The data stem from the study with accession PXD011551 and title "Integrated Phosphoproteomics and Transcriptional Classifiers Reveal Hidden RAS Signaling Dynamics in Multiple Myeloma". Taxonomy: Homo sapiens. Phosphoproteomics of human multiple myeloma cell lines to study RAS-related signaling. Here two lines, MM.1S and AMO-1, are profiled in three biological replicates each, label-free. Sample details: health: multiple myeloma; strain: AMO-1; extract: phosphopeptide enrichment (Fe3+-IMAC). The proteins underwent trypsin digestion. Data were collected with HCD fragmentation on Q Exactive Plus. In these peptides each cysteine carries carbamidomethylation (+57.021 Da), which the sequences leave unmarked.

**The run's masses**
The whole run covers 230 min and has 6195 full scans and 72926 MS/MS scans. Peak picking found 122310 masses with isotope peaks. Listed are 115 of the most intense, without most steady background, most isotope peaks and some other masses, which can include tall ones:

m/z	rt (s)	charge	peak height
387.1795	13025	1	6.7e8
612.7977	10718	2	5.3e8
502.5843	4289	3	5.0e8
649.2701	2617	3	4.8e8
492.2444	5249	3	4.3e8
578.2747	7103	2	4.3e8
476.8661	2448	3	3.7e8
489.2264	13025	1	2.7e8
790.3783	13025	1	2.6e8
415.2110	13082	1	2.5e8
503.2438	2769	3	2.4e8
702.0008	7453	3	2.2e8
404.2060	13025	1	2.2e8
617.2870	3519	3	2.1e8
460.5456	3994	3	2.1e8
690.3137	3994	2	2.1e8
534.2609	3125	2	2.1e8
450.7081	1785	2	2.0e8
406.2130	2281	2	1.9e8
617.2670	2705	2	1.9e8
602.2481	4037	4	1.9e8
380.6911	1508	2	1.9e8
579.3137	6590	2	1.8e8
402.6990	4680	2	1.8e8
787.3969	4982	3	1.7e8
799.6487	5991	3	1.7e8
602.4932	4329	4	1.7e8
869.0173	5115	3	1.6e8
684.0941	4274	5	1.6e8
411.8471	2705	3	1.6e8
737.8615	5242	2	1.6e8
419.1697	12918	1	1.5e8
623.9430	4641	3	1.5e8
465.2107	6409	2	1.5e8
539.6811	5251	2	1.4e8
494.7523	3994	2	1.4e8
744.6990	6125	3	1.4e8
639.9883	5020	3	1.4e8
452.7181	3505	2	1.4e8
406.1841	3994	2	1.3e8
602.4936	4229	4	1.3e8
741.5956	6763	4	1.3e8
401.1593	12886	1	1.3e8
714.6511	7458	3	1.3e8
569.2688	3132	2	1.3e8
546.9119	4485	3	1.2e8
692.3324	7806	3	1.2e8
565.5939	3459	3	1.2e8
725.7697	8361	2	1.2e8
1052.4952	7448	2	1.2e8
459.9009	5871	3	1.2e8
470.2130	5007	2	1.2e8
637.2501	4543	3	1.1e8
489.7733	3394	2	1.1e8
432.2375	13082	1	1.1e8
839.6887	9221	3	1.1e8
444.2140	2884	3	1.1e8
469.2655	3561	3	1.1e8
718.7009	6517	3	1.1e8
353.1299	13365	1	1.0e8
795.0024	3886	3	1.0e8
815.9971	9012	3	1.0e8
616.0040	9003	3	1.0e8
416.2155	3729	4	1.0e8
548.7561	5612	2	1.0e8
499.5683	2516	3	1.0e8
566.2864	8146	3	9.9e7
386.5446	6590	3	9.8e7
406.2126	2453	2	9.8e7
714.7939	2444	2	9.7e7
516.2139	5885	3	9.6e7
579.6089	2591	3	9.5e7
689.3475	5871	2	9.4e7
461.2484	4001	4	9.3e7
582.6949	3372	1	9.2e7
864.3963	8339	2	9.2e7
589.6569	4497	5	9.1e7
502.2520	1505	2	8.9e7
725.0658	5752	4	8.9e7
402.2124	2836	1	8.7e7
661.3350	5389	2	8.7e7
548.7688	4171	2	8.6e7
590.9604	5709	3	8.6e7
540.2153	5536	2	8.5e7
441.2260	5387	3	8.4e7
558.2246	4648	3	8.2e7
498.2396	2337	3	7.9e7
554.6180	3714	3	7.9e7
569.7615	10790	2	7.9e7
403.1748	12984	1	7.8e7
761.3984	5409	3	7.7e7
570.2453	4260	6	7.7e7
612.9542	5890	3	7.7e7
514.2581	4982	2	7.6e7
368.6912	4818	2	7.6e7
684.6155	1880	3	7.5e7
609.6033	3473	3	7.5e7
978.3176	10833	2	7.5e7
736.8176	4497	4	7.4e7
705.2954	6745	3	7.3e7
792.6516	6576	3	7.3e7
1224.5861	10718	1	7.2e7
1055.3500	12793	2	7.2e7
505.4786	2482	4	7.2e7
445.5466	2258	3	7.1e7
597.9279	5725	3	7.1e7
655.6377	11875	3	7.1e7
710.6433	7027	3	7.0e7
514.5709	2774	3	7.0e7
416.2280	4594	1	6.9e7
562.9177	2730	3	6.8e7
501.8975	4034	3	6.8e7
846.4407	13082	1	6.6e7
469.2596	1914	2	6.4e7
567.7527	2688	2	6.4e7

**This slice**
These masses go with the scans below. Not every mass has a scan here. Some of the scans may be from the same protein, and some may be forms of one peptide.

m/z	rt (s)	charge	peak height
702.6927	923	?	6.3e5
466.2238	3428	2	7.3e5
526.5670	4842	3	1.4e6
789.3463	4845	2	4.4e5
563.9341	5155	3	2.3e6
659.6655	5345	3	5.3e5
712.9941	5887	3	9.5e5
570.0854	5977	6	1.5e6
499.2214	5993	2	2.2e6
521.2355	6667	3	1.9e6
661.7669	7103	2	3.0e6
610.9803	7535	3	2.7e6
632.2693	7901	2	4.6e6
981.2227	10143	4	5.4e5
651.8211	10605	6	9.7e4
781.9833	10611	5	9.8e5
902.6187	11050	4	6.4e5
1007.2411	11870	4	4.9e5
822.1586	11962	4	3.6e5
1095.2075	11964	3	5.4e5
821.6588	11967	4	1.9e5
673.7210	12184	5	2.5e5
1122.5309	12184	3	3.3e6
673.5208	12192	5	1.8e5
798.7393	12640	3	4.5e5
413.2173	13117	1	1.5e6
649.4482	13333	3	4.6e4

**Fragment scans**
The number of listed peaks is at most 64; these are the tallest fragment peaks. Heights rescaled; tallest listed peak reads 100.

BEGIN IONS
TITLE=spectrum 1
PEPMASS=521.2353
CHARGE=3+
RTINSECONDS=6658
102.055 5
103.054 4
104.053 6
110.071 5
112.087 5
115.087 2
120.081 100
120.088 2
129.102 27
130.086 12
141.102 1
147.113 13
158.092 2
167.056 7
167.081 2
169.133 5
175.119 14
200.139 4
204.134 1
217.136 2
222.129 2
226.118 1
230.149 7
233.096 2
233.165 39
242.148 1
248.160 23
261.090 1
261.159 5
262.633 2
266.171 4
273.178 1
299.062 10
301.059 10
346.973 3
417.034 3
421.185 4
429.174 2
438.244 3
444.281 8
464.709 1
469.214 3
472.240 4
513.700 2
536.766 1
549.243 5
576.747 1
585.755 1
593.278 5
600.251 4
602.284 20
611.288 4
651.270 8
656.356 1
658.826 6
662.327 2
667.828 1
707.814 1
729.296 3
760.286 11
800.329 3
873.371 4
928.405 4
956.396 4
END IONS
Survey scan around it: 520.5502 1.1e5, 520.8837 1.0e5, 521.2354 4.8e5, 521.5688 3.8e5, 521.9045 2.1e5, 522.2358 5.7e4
Best candidate: FLMECRNS(ph)PVTK (99%)
Annotated peaks: 102.055: imm E, 104.053: imm M, 112.087: imm R-NH3, 120.081: imm F, 129.102: y1-H2O, 130.086: y1-NH3, 147.113: y1, 230.149: y2-H2O, 233.096: int(ME-CO), 233.165: a2, 248.160: y2, 261.090: int(ME), 261.159: b2, 444.281: y4, 472.240: y8-H3PO4 2+, 536.766: y9-H3PO4 2+, 576.747: y9-H2O 2+, 585.755: y9 2+, 602.284: y10-H3PO4 2+, 651.270: y10 2+, 658.826: y11-H3PO4 2+, 707.814: y11 2+

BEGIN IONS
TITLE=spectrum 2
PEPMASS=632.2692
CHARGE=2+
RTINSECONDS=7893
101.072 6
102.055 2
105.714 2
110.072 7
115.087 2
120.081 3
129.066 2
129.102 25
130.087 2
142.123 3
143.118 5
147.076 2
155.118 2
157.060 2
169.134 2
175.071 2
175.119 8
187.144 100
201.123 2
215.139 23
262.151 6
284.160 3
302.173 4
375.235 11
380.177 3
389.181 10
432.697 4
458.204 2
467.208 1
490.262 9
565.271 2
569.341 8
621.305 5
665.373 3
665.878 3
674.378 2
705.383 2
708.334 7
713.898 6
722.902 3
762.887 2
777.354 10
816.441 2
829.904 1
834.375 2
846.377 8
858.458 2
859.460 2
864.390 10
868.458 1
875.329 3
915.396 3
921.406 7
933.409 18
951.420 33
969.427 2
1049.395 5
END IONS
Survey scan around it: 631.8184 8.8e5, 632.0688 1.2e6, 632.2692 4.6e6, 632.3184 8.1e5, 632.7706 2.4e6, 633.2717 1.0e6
Best candidate: TLSSS(ph)SMDLSR (98%)
Annotated peaks: 147.076: int(SS-CO), 157.060: int(SS-H2O), 175.071: int(SS), 175.119: y1, 187.144: a2, 201.123: int(LS), 215.139: b2, 262.151: y2, 284.160: b3-H2O, 302.173: b3, 375.235: y3, 389.181: y7-H3PO4 2+, 432.697: y8-H3PO4 2+, 490.262: y4, 621.305: y5, 708.334: y6, 777.354: y7-H3PO4, 864.390: y8-H3PO4, 875.329: y7, 951.420: y9-H3PO4, 1049.395: y9

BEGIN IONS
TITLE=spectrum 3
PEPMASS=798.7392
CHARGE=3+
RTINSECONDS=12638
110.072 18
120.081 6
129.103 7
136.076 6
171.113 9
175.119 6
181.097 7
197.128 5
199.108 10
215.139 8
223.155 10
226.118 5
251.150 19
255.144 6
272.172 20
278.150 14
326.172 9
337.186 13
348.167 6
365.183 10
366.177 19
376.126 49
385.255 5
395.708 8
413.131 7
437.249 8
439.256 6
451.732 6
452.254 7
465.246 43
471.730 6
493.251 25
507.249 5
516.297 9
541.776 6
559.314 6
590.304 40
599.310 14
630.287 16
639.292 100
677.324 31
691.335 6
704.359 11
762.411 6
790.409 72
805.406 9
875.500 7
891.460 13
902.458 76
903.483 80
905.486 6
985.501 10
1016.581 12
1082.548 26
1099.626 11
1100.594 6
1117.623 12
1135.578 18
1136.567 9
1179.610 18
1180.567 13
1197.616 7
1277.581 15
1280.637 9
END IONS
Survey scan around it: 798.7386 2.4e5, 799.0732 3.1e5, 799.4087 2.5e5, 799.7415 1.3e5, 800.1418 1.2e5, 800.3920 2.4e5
Best candidate: HLDVPDIIITPPT(ph)PTGMMLPR (99%)
Annotated peaks: 110.072: imm H, 171.113: int(TP-CO), 175.119: y1, 181.097: int(TP-H2O), 197.128: int(VP), 199.108: int(TP), 215.139: int(IT), 223.155: a2, 251.150: b2, 255.144: y2-NH3, 272.172: y2, 326.172: int(PDI), 348.167: b3-H2O, 366.177: b3, 376.126: int(PPT(ph)), 385.255: y3, 395.708: b7 2+, 437.249: a4, 439.256: int(PDII), 451.732: y8 2+, 452.254: b8 2+, 465.246: b4, 493.251: y9-H3PO4 2+, 516.297: y4, 541.776: y10-H3PO4 2+, 559.314: b10 2+, 590.304: y11-H3PO4 2+, 630.287: y11-H2O 2+, 639.292: y11 2+, 677.324: b6, 704.359: y6, 762.411: a7, 790.409: b7, 805.406: y7, 902.458: y8, 985.501: y9-H3PO4, 1016.581: b9, 1082.548: y10-H3PO4, 1117.623: b10, 1179.610: y11-H3PO4, 1277.581: y11, 1280.637: y12-H3PO4

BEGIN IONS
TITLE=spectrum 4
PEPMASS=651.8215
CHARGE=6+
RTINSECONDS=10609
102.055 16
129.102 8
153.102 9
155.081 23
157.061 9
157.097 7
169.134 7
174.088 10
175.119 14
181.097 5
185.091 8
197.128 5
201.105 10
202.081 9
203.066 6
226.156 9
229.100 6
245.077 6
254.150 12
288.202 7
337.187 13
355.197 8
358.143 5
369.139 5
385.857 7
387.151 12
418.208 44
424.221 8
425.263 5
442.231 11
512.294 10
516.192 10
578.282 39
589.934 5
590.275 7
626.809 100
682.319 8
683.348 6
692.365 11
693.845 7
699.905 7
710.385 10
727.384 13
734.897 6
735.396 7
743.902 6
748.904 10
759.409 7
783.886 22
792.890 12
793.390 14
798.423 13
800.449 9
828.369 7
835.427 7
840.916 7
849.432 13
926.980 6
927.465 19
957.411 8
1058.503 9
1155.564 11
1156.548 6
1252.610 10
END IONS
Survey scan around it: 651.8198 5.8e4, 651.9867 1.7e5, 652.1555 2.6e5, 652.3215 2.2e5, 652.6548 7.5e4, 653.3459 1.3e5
Best candidate: NSPVTKT(ph)PPRDLPTIPGVTSPSSDEPPMEASQSHLR (55%); or NS(ph)PVTKTPPRDLPTIPGVTSPSSDEPPMEASQSHLR (15%); or NSPVT(ph)KTPPRDLPTIPGVTSPSSDEPPMEASQSHLR (15%)
Same sequence; the site is what is uncertain.
Annotated peaks, assuming the first: 102.055: imm E, 129.102: int(GV-CO), 155.081: int(PG), 157.097: int(GV), 169.134: int(PV-CO), 174.088: a2, 175.119: y1, 185.091: int(SP), 197.128: int(PV), 201.105: int(PM-CO), 202.081: b2, 203.066: int(SD), 229.100: int(PM), 245.077: int(DE), 254.150: int(PGV), 288.202: y2, 355.197: int(PGVT), 358.143: int(PME), 385.857: y10 3+, 387.151: int(PSSD), 418.208: y11 3+, 425.263: y3, 442.231: int(PGVTS), 512.294: y4, 516.192: int(PSSDE), 578.282: y10 2+, 589.934: y16 3+, 626.809: y11 2+, 682.319: y12-H2O 2+, 693.845: b12 2+, 710.385: b7-H3PO4, 727.384: y6, 743.902: b14-H3PO4 2+, 783.886: b14-H2O 2+, 792.890: b14 2+, 793.390: b14 2+ iso1, 798.423: y7, 800.449: b15-H3PO4 2+, 840.916: b15-NH3 2+, 849.432: b15 2+, 927.465: y8, 1058.503: y9, 1155.564: y10, 1252.610: y11

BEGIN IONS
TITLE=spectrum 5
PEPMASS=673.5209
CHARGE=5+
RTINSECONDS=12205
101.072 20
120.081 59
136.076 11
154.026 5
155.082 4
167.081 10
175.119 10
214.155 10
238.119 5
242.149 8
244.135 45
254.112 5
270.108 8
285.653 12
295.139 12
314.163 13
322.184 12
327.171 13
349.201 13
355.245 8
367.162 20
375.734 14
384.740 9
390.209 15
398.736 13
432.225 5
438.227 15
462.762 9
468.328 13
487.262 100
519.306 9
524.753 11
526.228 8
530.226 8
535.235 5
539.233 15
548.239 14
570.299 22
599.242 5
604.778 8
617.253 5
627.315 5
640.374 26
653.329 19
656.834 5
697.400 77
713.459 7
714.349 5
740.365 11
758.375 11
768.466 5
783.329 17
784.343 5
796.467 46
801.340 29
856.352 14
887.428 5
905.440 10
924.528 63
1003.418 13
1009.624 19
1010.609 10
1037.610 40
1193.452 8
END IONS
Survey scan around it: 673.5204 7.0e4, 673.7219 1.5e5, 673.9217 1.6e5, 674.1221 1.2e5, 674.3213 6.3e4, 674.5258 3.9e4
Best candidate: RVVLGDGVQLPPGDYSTT(ph)PGGTLFSTT(ph)PGGTR (35%); or RVVLGDGVQLPPGDYS(ph)TTPGGTLFSTT(ph)PGGTR (20%); or RVVLGDGVQLPPGDYSTTPGGT(ph)LFSTT(ph)PGGTR (15%); or RVVLGDGVQLPPGDYST(ph)TPGGTLFSTT(ph)PGGTR (10%); or none of these (20%)
Same sequence; the site is what is uncertain.
Annotated peaks, assuming the first: 101.072: imm Q, 120.081: b2-NH3 2+, 136.076: imm Y, 155.082: int(PG), 175.119: y1, 214.155: int(QL-CO), 242.149: int(QL), 244.135: y5 2+, 270.108: int(PGD), 285.653: y6-H3PO4 2+, 349.201: b7 2+, 355.245: b3, 367.162: int(PPGD), 390.209: y4, 398.736: b8 2+, 462.762: b9 2+, 468.328: b4, 487.262: y5, 519.306: b10 2+, 530.226: int(PPGDY), 570.299: y6-H3PO4, 617.253: int(PPGDYS), 640.374: b6, 697.400: b7, 758.375: y8-H3PO4, 768.466: a8, 796.467: b8, 856.352: y8, 905.440: y9-H3PO4, 924.528: b9, 1003.418: y9, 1037.610: b10

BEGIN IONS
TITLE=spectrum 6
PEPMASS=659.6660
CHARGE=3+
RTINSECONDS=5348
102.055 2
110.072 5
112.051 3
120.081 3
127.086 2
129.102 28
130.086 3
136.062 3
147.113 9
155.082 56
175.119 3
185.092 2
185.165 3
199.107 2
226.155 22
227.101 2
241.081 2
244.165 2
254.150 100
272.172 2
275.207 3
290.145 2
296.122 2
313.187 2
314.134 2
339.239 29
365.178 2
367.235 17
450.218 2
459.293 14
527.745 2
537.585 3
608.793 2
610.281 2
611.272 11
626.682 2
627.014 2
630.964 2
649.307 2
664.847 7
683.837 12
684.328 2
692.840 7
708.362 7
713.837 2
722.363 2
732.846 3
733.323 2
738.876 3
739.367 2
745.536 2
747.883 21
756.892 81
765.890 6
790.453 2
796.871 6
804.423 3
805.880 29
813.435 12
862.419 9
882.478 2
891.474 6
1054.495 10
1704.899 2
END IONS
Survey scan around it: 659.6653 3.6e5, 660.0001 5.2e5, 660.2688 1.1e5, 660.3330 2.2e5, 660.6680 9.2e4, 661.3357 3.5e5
Best candidate: PGVIPSESNGLSRGS(ph)PSKK (75%); or PGVIPSES(ph)NGLSRGSPSKK (10%); or PGVIPSESNGLS(ph)RGSPSKK (10%)
Same sequence; the site is what is uncertain.
Annotated peaks, assuming the first: 102.055: imm E, 127.086: a2, 129.102: y1-H2O, 130.086: y1-NH3, 147.113: y1, 155.082: b2, 185.092: int(PS), 226.155: a3, 254.150: b3, 275.207: y2, 296.122: int(PSE-H2O), 313.187: int(PSK), 314.134: int(PSE), 339.239: a4, 367.235: b4, 459.293: y4, 664.847: y13-H3PO4 2+, 708.362: y14-H3PO4 2+, 713.837: y13 2+, 756.892: y15-H3PO4 2+, 796.871: y15-H2O 2+, 805.880: y15 2+, 813.435: y16-H3PO4 2+, 862.419: y16 2+, 891.474: y18-H3PO4 2+

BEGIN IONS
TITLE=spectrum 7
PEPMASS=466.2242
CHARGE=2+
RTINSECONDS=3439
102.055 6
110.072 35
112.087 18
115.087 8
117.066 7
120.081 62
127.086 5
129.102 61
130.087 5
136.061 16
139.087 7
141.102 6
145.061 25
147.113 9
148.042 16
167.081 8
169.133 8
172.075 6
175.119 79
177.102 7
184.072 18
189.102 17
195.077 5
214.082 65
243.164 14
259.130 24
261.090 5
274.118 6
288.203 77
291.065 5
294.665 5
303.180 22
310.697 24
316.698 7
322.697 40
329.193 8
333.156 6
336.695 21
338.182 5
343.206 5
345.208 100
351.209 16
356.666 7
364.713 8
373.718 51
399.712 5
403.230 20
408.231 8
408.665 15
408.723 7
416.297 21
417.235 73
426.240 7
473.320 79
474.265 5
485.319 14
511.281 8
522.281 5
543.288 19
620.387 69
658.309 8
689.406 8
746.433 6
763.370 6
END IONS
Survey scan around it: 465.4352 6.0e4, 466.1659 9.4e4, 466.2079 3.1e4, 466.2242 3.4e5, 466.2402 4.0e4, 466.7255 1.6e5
Best candidate: SGS(ph)FGKLR (99%)
Annotated peaks: 112.087: imm R-NH3, 117.066: a2, 120.081: imm F, 145.061: b2, 175.119: y1, 214.082: b3-H3PO4, 288.203: y2, 310.697: y5 2+, 345.208: y6-H3PO4 2+, 373.718: y7-H3PO4 2+, 416.297: y3, 417.235: precursor-H3PO4 2+, 473.320: y4, 620.387: y5, 689.406: y6-H3PO4, 746.433: y7-H3PO4

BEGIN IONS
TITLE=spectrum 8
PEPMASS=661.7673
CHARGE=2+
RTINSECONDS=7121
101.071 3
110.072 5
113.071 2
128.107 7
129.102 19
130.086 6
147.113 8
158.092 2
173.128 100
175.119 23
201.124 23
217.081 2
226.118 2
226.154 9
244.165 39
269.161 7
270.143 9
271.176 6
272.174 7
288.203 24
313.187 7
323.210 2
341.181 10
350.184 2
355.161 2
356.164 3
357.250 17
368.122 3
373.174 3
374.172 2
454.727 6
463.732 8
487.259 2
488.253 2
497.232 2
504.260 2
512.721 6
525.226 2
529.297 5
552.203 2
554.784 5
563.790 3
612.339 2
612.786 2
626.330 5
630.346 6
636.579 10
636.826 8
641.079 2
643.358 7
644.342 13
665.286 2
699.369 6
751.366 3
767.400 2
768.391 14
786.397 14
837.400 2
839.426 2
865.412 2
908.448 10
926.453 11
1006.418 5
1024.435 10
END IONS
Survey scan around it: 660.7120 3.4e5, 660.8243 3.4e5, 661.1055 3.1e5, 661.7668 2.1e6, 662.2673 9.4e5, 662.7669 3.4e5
Best candidate: TVS(ph)ASS(ph)TGDLPK (75%); or TVS(ph)AS(ph)STGDLPK (20%)
Same sequence; the site is what is uncertain.
Annotated peaks, assuming the first: 129.102: y1-H2O, 130.086: y1-NH3, 147.113: y1, 173.128: a2, 201.124: b2, 226.154: y2-H2O, 244.165: y2, 270.143: b3-H3PO4, 341.181: b4-H3PO4, 350.184: y7-H3PO4 2+, 357.250: y3, 368.122: b3, 512.721: y10-H3PO4 2+, 529.297: y5, 612.339: y6-H2O, 630.346: y6, 699.369: y7-H3PO4, 786.397: y8-H3PO4, 1024.435: y10-H3PO4

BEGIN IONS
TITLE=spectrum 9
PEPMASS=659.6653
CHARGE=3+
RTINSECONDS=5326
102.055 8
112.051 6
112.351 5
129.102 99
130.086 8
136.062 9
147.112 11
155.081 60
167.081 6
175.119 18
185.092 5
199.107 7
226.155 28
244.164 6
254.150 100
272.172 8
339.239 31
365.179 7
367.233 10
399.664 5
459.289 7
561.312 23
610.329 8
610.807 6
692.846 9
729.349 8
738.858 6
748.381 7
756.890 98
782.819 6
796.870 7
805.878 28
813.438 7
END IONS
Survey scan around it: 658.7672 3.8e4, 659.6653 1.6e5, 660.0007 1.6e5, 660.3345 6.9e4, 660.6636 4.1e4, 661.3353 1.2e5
Best candidate: PGVIPSESNGLSRGS(ph)PSKK (45%); or PGVIPSESNGLS(ph)RGSPSKK (15%); or PGVIPS(ph)ESNGLSRGSPSKK (15%); or PGVIPSES(ph)NGLSRGSPSKK (10%); or none of these (15%)
Same sequence; the site is what is uncertain.
Annotated peaks, assuming the first: 102.055: imm E, 129.102: y1-H2O, 130.086: y1-NH3, 147.112: y1, 155.081: b2, 167.081: int(PS-H2O), 185.092: int(PS), 226.155: a3, 254.150: b3, 339.239: a4, 367.233: b4, 459.289: y4, 756.890: y15-H3PO4 2+, 796.870: y15-H2O 2+, 805.878: y15 2+, 813.438: y16-H3PO4 2+

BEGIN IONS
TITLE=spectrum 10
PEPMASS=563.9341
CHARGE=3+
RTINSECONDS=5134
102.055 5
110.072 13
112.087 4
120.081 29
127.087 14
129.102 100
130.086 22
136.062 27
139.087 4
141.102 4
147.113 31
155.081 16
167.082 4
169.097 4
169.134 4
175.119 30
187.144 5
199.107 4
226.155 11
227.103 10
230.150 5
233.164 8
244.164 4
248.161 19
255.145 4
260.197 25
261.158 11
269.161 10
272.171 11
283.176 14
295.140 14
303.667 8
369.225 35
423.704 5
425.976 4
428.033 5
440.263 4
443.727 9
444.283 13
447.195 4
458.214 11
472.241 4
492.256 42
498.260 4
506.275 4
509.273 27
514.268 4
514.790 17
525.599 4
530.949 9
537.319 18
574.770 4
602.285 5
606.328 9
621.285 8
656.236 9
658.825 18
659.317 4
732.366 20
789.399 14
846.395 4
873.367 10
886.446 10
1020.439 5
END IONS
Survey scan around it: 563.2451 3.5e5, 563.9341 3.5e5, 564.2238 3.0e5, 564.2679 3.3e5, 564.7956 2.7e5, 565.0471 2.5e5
Relative to scan 1, this peptide measures about 128.10 Da heavier. Shared peaks include that scan's y1, y2 and y4.
Best candidate: KFLMECRNS(ph)PVTK (99%)
Annotated peaks: 102.055: imm E, 112.087: imm R-NH3, 120.081: imm F, 129.102: y1-H2O, 130.086: y1-NH3, 147.113: y1, 230.150: y2-H2O, 248.161: y2, 444.283: y4, 472.241: y8-H3PO4 2+, 574.770: b9-H3PO4 2+, 602.285: y10-H3PO4 2+, 658.825: y11-H3PO4 2+, 732.366: y12-H3PO4 2+

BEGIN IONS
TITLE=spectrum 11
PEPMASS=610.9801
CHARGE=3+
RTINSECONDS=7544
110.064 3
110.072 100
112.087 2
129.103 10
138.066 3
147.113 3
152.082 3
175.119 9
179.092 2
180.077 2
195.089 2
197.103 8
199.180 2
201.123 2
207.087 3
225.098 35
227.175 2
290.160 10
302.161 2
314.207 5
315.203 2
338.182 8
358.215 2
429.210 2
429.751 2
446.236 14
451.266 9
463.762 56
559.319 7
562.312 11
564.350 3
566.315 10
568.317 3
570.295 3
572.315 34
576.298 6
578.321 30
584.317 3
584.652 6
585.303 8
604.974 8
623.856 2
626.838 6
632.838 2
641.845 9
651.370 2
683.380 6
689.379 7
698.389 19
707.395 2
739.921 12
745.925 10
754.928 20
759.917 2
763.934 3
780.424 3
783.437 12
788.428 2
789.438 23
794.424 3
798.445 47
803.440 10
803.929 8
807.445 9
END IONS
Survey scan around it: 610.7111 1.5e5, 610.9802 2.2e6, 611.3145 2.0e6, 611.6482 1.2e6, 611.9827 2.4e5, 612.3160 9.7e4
Best candidate: HSLLLSSS(ph)PNRIPSSR (60%); or HSLLLSS(ph)SPNRIPSSR (30%); or HSLLLS(ph)SSPNRIPSSR (10%)
Same sequence; the site is what is uncertain.
Annotated peaks, assuming the first: 110.072: imm H, 112.087: imm R-NH3, 175.119: y1, 197.103: a2, 199.180: int(LL-CO), 201.123: int(SL), 207.087: b2-H2O, 225.098: b2, 227.175: int(LL), 314.207: int(SLL), 338.182: b3, 358.215: y6 2+, 429.210: y4-NH3, 446.236: y4, 451.266: b4, 463.762: y8 2+, 559.319: y5, 564.350: b5, 578.321: precursor-H3PO4 3+, 585.303: y11-H3PO4 2+, 604.974: precursor-H2O 3+, 641.845: y12-H3PO4 2+, 698.389: y6-NH3, 754.928: y14-H3PO4 2+, 798.445: y15-H3PO4 2+

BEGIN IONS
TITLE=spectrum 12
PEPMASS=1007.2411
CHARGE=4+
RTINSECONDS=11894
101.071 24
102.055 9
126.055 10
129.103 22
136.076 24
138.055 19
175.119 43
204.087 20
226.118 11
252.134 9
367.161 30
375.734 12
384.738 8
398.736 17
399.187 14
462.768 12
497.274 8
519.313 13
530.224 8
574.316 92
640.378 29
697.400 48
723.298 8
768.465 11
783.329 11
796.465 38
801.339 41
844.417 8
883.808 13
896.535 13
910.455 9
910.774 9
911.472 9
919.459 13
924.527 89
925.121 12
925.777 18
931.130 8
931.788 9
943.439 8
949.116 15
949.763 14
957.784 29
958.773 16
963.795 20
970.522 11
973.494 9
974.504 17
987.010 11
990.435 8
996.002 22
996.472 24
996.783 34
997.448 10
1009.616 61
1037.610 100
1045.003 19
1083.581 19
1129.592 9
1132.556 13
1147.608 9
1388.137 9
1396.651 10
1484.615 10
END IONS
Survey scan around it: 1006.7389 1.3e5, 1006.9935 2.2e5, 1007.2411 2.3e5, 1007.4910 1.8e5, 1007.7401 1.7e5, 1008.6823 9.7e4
Best candidate: RVVLGDGVQLPPGDYSTT(ph)PGGTLFSTT(ph)PGGTRIIYDR at M+2 (15%); or RVVLGDGVQLPPGDYSTT(ph)PGGTLFS(ph)TTPGGTRIIYDR at M+2 (15%); or RVVLGDGVQLPPGDYS(ph)TTPGGTLFSTT(ph)PGGTRIIYDR at M+2 (10%); or RVVLGDGVQLPPGDYS(ph)TTPGGTLFS(ph)TTPGGTRIIYDR at M+2 (10%); or none of these (50%)
Same sequence; the site is what is uncertain.
Annotated peaks, assuming the first: 101.071: imm Q, 136.076: imm Y, 175.119: y1, 252.134: int(PPG), 367.161: int(PPGD), 398.736: b8 2+, 462.768: b9 2+, 497.274: y8 2+, 519.313: b10 2+, 530.224: int(PPGDY), 574.316: y10 2+, 640.378: b6, 697.400: b7, 796.465: b8, 896.535: a9, 924.527: b9, 996.472: y18 2+, 1009.616: a10, 1037.610: b10, 1045.003: y19 2+, 1147.608: y10, 1396.651: y26-H3PO4 2+

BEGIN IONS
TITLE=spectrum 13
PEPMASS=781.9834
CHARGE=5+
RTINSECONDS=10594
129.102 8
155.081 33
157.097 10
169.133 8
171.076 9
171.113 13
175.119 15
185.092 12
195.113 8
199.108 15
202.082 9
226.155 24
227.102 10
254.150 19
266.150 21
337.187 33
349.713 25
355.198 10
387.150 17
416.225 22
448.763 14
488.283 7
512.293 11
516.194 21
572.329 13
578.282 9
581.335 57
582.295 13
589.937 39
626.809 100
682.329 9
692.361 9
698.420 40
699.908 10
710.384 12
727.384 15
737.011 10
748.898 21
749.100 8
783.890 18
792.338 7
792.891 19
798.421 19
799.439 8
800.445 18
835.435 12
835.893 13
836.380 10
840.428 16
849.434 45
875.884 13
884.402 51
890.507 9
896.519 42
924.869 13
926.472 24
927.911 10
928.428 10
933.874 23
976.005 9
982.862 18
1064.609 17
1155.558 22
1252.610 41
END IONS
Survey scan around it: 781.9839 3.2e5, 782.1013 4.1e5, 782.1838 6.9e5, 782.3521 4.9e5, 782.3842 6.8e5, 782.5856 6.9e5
Best candidate: NSPVTKT(ph)PPRDLPTIPGVTSPSSDEPPMEASQSHLR (55%); or NSPVT(ph)KTPPRDLPTIPGVTSPSSDEPPMEASQSHLR (15%); or NS(ph)PVTKTPPRDLPTIPGVTSPSSDEPPMEASQSHLR (15%); or none of these (15%)
Same sequence; the site is what is uncertain.
Annotated peaks, assuming the first: 129.102: int(GV-CO), 155.081: int(PG), 157.097: int(GV), 171.113: int(PT-CO), 175.119: y1, 185.092: int(SP), 195.113: int(PP), 199.108: int(PT), 202.082: b2, 227.102: int(EP), 254.150: int(PGV), 355.198: int(PGVT), 387.150: int(PSSD), 512.293: y4, 516.194: int(PSSDE), 578.282: y10 2+, 589.937: y16 3+, 626.809: y11 2+, 682.329: y12-H2O 2+, 710.384: b7-H3PO4, 727.384: y6, 737.011: y21 3+, 783.890: b14-H2O 2+, 792.891: b14 2+, 798.421: y7, 800.445: b15-H3PO4 2+, 840.428: b15-H2O 2+, 849.434: b15 2+, 875.884: y16-NH3 2+, 884.402: y16 2+, 926.472: b17 2+, 927.911: y17 2+, 976.005: b18 2+, 1155.558: y10, 1252.610: y11

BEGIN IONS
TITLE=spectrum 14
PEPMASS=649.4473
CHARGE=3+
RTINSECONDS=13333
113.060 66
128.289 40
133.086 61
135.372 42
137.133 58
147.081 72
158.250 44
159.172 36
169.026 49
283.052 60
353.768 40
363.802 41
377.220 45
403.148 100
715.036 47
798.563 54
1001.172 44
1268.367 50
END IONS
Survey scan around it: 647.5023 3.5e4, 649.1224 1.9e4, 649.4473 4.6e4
Best candidate: none found

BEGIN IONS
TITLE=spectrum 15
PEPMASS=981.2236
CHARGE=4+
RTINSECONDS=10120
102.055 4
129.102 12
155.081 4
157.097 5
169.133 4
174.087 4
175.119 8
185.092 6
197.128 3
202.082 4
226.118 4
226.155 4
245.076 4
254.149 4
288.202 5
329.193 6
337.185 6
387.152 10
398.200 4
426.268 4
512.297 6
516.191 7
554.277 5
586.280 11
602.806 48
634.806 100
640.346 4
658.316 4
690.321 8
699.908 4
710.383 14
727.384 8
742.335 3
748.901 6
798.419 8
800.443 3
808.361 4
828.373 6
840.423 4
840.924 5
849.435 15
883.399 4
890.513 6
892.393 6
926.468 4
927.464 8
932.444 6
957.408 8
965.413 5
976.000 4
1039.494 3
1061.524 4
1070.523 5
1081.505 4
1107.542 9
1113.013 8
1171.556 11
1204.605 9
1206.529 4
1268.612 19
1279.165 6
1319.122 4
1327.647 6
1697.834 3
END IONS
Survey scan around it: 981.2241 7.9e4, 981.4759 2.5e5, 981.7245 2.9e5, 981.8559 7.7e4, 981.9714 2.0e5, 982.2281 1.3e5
Best candidate: NSPVTKT(ph)PPRDLPTIPGVTSPSSDEPPM(ox)EASQSHLR (50%); or NSPVT(ph)KTPPRDLPTIPGVTSPSSDEPPM(ox)EASQSHLR (30%); or NS(ph)PVTKTPPRDLPTIPGVTSPSSDEPPM(ox)EASQSHLR (5%)
Same sequence; the site is what is uncertain.
Annotated peaks, assuming the first: 102.055: imm E, 129.102: int(GV-CO), 155.081: int(PG), 157.097: int(GV), 169.133: int(PV-CO), 174.087: a2, 175.119: y1, 185.092: int(SP), 197.128: int(PV), 202.082: b2, 245.076: int(DE), 254.149: int(PGV), 288.202: y2, 387.152: int(PSSD), 398.200: b4, 426.268: int(PVTK), 512.297: y4, 516.191: int(PSSDE), 554.277: y10-CH4SO 2+, 586.280: y10 2+, 602.806: y11-CH4SO 2+, 634.806: y11 2+, 640.346: y5, 690.321: y12-H2O 2+, 710.383: b7-H3PO4, 727.384: y6, 742.335: y21 3+, 798.419: y7, 800.443: b15-H3PO4 2+, 808.361: b7, 840.423: b15-H2O 2+, 840.924: b15-NH3 2+, 849.435: b15 2+, 883.399: y16-H2O 2+, 892.393: y16 2+, 926.468: b17 2+, 927.464: y8, 976.000: b18 2+, 1061.524: b20-NH3 2+, 1113.013: y21 2+, 1171.556: y10, 1204.605: y11-CH4SO, 1268.612: y11, 1319.122: b25-NH3 2+, 1327.647: b25 2+, 1697.834: b15

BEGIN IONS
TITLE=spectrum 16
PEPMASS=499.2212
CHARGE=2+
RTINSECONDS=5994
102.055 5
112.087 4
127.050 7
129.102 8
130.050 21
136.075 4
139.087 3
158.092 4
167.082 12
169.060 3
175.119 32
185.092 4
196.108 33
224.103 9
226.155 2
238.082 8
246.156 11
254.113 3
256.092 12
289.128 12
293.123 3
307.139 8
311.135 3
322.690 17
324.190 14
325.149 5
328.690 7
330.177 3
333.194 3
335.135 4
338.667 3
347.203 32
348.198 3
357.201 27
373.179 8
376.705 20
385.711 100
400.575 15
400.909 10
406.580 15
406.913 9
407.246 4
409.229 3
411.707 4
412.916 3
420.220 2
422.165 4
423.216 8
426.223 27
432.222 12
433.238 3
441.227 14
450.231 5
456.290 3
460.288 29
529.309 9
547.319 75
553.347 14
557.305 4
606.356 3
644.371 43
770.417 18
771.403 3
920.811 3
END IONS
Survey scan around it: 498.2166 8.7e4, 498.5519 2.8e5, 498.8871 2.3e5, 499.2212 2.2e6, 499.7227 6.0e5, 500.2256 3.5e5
Best candidate: (ac)-SGS(ph)PSLTAR (99%)
Annotated peaks: 102.055: a1, 112.087: imm R-NH3, 130.050: b1, 158.092: y1-NH3, 167.082: int(PS-H2O), 169.060: b2-H2O, 175.119: y1, 185.092: int(PS), 246.156: y2, 256.092: b3-H3PO4, 322.690: y6 2+, 330.177: y3-NH3, 347.203: y3, 357.201: y7-H3PO4 2+, 385.711: y8-H3PO4 2+, 450.231: precursor-H3PO4 2+, 460.288: y4, 529.309: y5-H2O, 547.319: y5, 644.371: y6, 770.417: y8-H3PO4

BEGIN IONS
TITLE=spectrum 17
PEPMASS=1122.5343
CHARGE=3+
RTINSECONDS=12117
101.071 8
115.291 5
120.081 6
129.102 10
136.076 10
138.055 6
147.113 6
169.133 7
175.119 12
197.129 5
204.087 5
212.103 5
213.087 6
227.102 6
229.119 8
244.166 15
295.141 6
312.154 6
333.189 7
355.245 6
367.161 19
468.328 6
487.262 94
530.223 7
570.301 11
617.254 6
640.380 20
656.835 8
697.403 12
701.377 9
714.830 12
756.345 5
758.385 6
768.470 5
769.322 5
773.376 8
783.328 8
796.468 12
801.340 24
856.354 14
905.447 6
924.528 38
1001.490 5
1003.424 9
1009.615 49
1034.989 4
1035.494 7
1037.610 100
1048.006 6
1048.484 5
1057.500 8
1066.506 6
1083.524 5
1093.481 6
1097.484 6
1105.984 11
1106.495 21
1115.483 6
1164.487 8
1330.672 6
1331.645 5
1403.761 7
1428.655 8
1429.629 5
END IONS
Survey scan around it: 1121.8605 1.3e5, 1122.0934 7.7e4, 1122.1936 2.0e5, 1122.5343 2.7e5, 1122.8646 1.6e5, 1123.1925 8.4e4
Best candidate: RVVLGDGVQLPPGDYSTT(ph)PGGTLFSTT(ph)PGGTR at M+2 (60%); or RVVLGDGVQLPPGDYS(ph)TTPGGTLFSTT(ph)PGGTR at M+2 (20%); or RVVLGDGVQLPPGDY(ph)STTPGGTLFSTT(ph)PGGTR at M+2 (10%); or RVVLGDGVQLPPGDYST(ph)TPGGTLFSTT(ph)PGGTR at M+2 (5%)
Same sequence; the site is what is uncertain.
Annotated peaks, assuming the first: 101.071: imm Q, 120.081: b2-NH3 2+, 136.076: imm Y, 175.119: y1, 212.103: int(PGG), 333.189: y3, 355.245: b3, 367.161: int(PPGD), 468.328: b4, 487.262: y5, 530.223: int(PPGDY), 570.301: y6-H3PO4, 617.254: int(PPGDYS), 640.380: b6, 697.403: b7, 714.830: y14 2+, 756.345: y15-H3PO4 2+, 758.385: y8-H3PO4, 768.470: a8, 769.322: y7, 796.468: b8, 856.354: y8, 905.447: y9-H3PO4, 924.528: b9, 1003.424: y9, 1009.615: a10, 1037.610: b10, 1330.672: y14-H3PO4, 1403.761: b14, 1428.655: y14

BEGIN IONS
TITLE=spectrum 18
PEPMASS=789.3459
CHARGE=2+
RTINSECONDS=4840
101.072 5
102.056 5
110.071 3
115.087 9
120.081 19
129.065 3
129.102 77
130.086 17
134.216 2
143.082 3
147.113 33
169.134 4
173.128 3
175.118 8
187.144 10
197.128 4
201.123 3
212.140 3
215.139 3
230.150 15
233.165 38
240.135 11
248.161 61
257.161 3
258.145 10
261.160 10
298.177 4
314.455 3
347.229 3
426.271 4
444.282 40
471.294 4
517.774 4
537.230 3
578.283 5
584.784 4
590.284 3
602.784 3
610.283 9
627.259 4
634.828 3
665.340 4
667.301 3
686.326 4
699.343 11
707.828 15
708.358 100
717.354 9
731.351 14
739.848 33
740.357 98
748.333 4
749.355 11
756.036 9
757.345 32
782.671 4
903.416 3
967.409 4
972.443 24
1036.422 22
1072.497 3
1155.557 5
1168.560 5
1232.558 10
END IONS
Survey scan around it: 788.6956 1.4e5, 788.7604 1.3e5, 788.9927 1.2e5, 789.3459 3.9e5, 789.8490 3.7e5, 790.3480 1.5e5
Relative to scan 1, this peptide measures about 15.99 Da heavier. Recurring here: scan 1's b2, y1, y2 and y4.
Best candidate: FLM(ox)ECRNS(ph)PVTK (99%)
Annotated peaks: 102.056: imm E, 120.081: imm F, 129.102: y1-H2O, 130.086: y1-NH3, 147.113: y1, 169.134: int(PV-CO), 173.128: int(VT-CO), 197.128: int(PV), 201.123: int(VT), 230.150: y2-H2O, 233.165: a2, 248.161: y2, 261.160: b2, 298.177: int(PVT), 347.229: y3, 426.271: y4-H2O, 444.282: y4, 610.283: y10-H3PO4 2+, 667.301: b11-H3PO4 2+, 740.357: precursor-H3PO4 2+, 757.345: precursor-CH4SO 2+, 903.416: b7-CH4SO, 967.409: b7, 1232.558: b10-H3PO4

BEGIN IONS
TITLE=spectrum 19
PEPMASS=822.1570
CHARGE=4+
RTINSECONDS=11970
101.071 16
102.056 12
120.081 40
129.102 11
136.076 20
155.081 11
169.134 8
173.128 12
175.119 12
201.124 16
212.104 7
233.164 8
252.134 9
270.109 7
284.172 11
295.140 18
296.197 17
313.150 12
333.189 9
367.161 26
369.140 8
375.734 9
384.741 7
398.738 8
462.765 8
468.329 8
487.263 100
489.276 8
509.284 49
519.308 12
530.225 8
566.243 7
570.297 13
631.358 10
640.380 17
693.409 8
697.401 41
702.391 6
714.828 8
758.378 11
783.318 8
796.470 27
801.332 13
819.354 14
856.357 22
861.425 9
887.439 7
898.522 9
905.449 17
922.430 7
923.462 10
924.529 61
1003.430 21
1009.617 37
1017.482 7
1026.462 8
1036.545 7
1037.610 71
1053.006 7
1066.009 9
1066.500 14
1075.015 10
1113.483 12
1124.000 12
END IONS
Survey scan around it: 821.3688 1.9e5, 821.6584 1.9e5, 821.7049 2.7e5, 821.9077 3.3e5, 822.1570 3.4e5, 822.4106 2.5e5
Best candidate: RVVLGDGVQLPPGDYSTTPGGTLFSTT(ph)PGGTR at M+2 (85%); or none of these (15%)
Annotated peaks: 101.071: imm Q, 120.081: b2-NH3 2+, 136.076: imm Y, 155.081: int(PG), 175.119: y1, 212.104: int(PGG), 252.134: int(PPG), 270.109: int(PGD), 313.150: int(TPGG), 333.189: y3, 367.161: int(PPGD), 398.738: b8 2+, 462.765: b9 2+, 468.329: b4, 487.263: y5, 519.308: b10 2+, 530.225: int(PPGDY), 570.297: y6-H3PO4, 640.380: b6, 697.401: b7, 702.391: b14 2+, 714.828: y14 2+, 758.378: y8-H3PO4, 796.470: b8, 856.357: y8, 905.449: y9-H3PO4, 924.529: b9, 1003.430: y9, 1009.617: a10, 1037.610: b10, 1075.015: y22-H3PO4 2+, 1124.000: y22 2+

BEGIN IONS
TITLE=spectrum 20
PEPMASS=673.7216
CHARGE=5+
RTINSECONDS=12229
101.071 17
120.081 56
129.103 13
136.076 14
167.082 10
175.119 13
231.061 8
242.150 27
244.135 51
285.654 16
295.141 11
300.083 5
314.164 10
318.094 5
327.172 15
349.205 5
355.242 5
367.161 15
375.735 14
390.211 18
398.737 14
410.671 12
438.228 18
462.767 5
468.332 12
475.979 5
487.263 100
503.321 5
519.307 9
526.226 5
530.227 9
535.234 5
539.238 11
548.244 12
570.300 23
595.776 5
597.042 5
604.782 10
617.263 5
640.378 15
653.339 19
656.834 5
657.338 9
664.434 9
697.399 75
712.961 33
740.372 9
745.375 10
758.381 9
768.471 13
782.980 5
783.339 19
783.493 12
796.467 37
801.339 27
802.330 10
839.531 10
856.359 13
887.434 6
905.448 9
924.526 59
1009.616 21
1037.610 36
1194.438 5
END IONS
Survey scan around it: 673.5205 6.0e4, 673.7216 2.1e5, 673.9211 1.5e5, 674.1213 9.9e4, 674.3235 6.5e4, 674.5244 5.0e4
Best candidate: RVVLGDGVQLPPGDYSTT(ph)PGGTLFSTT(ph)PGGTR at M+1 (30%); or RVVLGDGVQLPPGDYS(ph)TTPGGTLFSTT(ph)PGGTR at M+1 (20%); or RVVLGDGVQLPPGDYSTTPGGT(ph)LFSTT(ph)PGGTR at M+1 (15%); or RVVLGDGVQLPPGDY(ph)STTPGGTLFSTT(ph)PGGTR at M+1 (10%); or none of these (25%)
Same sequence; the site is what is uncertain.
Annotated peaks, assuming the first: 101.071: imm Q, 120.081: b2-NH3 2+, 136.076: imm Y, 175.119: y1, 242.150: int(QL), 244.135: y5 2+, 285.654: y6-H3PO4 2+, 349.205: b7 2+, 355.242: b3, 367.161: int(PPGD), 390.211: y4, 398.737: b8 2+, 462.767: b9 2+, 468.332: b4, 487.263: y5, 519.307: b10 2+, 530.227: int(PPGDY), 570.300: y6-H3PO4, 640.378: b6, 697.399: b7, 758.381: y8-H3PO4, 768.471: a8, 796.467: b8, 856.359: y8, 905.448: y9-H3PO4, 924.526: b9, 1009.616: a10, 1037.610: b10

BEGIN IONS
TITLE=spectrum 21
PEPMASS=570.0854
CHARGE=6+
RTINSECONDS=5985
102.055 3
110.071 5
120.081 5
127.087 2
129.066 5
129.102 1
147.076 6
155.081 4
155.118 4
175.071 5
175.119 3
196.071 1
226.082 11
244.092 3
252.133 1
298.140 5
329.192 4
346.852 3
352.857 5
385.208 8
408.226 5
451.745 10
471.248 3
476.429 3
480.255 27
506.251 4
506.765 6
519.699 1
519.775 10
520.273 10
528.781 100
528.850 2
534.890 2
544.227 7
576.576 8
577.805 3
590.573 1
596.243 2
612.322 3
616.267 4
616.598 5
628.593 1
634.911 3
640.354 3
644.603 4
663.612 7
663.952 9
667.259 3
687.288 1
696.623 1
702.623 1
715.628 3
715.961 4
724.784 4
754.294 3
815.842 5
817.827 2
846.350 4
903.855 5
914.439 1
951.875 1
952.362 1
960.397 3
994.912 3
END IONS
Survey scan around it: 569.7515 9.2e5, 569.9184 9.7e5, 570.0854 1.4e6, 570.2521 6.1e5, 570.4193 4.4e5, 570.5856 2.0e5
Best candidate: unassigned

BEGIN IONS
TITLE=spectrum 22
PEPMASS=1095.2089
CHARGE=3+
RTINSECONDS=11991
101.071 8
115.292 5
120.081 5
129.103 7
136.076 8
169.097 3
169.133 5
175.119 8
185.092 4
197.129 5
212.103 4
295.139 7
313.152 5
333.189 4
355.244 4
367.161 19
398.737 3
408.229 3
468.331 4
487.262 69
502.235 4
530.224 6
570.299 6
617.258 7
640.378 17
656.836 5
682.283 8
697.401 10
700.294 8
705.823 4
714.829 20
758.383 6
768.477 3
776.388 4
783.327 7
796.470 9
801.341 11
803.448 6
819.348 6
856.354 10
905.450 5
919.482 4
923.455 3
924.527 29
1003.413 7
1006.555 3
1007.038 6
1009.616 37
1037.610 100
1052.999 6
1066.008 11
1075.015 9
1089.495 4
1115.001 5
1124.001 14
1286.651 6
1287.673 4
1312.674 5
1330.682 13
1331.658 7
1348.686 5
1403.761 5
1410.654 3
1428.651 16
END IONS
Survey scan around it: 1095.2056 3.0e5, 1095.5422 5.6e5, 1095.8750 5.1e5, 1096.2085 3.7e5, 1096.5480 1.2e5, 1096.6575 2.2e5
Best candidate: RVVLGDGVQLPPGDYSTTPGGTLFSTT(ph)PGGTR (85%); or none of these (15%)
Annotated peaks: 101.071: imm Q, 120.081: b2-NH3 2+, 136.076: imm Y, 175.119: y1, 212.103: int(PGG), 313.152: int(TPGG), 333.189: y3, 355.244: b3, 367.161: int(PPGD), 398.737: b8 2+, 468.331: b4, 487.262: y5, 530.224: int(PPGDY), 570.299: y6-H3PO4, 617.258: int(PPGDYS), 640.378: b6, 697.401: b7, 705.823: y14-H2O 2+, 714.829: y14 2+, 758.383: y8-H3PO4, 768.477: a8, 796.470: b8, 856.354: y8, 905.450: y9-H3PO4, 919.482: b18-H2O 2+, 924.527: b9, 1009.616: a10, 1037.610: b10, 1075.015: y22-H3PO4 2+, 1115.001: y22-H2O 2+, 1124.001: y22 2+, 1330.682: y14-H3PO4, 1403.761: b14, 1410.654: y14-H2O, 1428.651: y14

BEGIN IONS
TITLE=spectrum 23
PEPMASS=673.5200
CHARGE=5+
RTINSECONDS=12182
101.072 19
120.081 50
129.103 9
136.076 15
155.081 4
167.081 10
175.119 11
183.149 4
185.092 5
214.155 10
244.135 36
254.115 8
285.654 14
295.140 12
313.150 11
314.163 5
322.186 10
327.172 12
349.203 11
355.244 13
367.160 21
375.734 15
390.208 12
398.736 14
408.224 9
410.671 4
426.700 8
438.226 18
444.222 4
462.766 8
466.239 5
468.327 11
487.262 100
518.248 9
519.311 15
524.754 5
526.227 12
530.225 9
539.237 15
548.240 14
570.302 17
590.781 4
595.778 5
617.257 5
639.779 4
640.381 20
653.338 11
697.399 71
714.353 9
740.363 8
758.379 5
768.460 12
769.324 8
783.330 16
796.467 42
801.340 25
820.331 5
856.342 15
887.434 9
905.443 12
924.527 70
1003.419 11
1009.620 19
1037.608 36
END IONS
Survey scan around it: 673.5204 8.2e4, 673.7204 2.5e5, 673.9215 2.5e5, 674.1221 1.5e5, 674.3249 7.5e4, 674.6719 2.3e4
Best candidate: RVVLGDGVQLPPGDYSTT(ph)PGGTLFSTT(ph)PGGTR (35%); or RVVLGDGVQLPPGDYS(ph)TTPGGTLFSTT(ph)PGGTR (20%); or RVVLGDGVQLPPGDYSTTPGGT(ph)LFSTT(ph)PGGTR (15%); or RVVLGDGVQLPPGDY(ph)STTPGGTLFSTT(ph)PGGTR (10%); or none of these (20%)
Same sequence; the site is what is uncertain.
Annotated peaks, assuming the first: 101.072: imm Q, 120.081: b2-NH3 2+, 136.076: imm Y, 155.081: int(PG), 175.119: y1, 244.135: y5 2+, 285.654: y6-H3PO4 2+, 313.150: int(PGGT), 349.203: b7 2+, 355.244: b3, 367.160: int(PPGD), 390.208: y4, 398.736: b8 2+, 462.766: b9 2+, 468.327: b4, 487.262: y5, 519.311: b10 2+, 530.225: int(PPGDY), 570.302: y6-H3PO4, 617.257: int(PPGDYS), 640.381: b6, 697.399: b7, 758.379: y8-H3PO4, 769.324: y7, 796.467: b8, 905.443: y9-H3PO4, 924.527: b9, 1003.419: y9, 1009.620: a10, 1037.608: b10

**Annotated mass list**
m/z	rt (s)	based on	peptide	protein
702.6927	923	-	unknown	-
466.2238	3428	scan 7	SGS(ph)FGKLR	KLC2
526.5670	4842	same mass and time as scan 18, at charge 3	FLM(ox)ECRNS(ph)PVTK	EIF4EBP1
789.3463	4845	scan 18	FLM(ox)ECRNS(ph)PVTK	EIF4EBP1
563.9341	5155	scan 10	KFLMECRNS(ph)PVTK	EIF4EBP1
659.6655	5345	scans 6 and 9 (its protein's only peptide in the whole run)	PGVIPSESNGLSRGS(ph)PSKK (site uncertain)	USP1 (rests on one peptide)
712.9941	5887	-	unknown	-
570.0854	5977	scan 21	unknown	-
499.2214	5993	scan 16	(ac)-SGS(ph)PSLTAR	RBM10
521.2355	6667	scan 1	FLMECRNS(ph)PVTK	EIF4EBP1
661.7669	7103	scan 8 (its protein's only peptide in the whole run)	TVS(ph)ASS(ph)TGDLPK (site uncertain)	SRPK2 (rests on one peptide)
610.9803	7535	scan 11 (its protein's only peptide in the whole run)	HSLLLSSS(ph)PNRIPSSR (site uncertain)	PABIR2 (or a close relative) (rests on one peptide)
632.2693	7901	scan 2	TLSSS(ph)SMDLSR	KLC2
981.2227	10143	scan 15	NSPVTKT(ph)PPRDLPTIPGVTSPSSDEPPM(ox)EASQSHLR (site uncertain)	EIF4EBP1
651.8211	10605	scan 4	NSPVTKT(ph)PPRDLPTIPGVTSPSSDEPPMEASQSHLR (site uncertain)	EIF4EBP1
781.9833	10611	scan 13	NSPVTKT(ph)PPRDLPTIPGVTSPSSDEPPMEASQSHLR (site uncertain)	EIF4EBP1
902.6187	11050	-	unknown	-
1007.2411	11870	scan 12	RVVLGDGVQLPPGDYSTT(ph)PGGTLFSTT(ph)PGGTRIIYDR at M+2 (only a guess)	EIF4EBP1, if the peptide is right
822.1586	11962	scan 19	RVVLGDGVQLPPGDYSTTPGGTLFSTT(ph)PGGTR at M+2	EIF4EBP1
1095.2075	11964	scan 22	RVVLGDGVQLPPGDYSTTPGGTLFSTT(ph)PGGTR	EIF4EBP1
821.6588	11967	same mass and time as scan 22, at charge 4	RVVLGDGVQLPPGDYSTTPGGTLFSTT(ph)PGGTR	EIF4EBP1
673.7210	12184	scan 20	RVVLGDGVQLPPGDYSTT(ph)PGGTLFSTT(ph)PGGTR at M+1 (only a guess)	EIF4EBP1, if the peptide is right
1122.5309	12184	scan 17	RVVLGDGVQLPPGDYSTT(ph)PGGTLFSTT(ph)PGGTR at M+2 (site uncertain)	EIF4EBP1
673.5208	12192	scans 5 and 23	RVVLGDGVQLPPGDYSTT(ph)PGGTLFSTT(ph)PGGTR (only a guess)	EIF4EBP1, if the peptide is right
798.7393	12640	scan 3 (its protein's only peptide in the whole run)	HLDVPDIIITPPT(ph)PTGMMLPR	C16orf74 (rests on one peptide)
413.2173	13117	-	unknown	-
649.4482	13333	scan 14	unknown	-

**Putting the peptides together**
- Scans 1, 4, 10, 13, 15, 17, 18, 19 and 22: 4 peptides of Eukaryotic translation initiation factor 4E-binding protein 1 (EIF4EBP1, Q13541). These scans cover residues 20-51 and 57-99 of its 118 residues. Scans 5, 12, 20 and 23 may belong here too.
- Scans 2 and 7: 2 peptides of Kinesin light chain 2 (KLC2, Q9H0B6). These scans cover residues 543-550 and 606-616 of its 622 residues.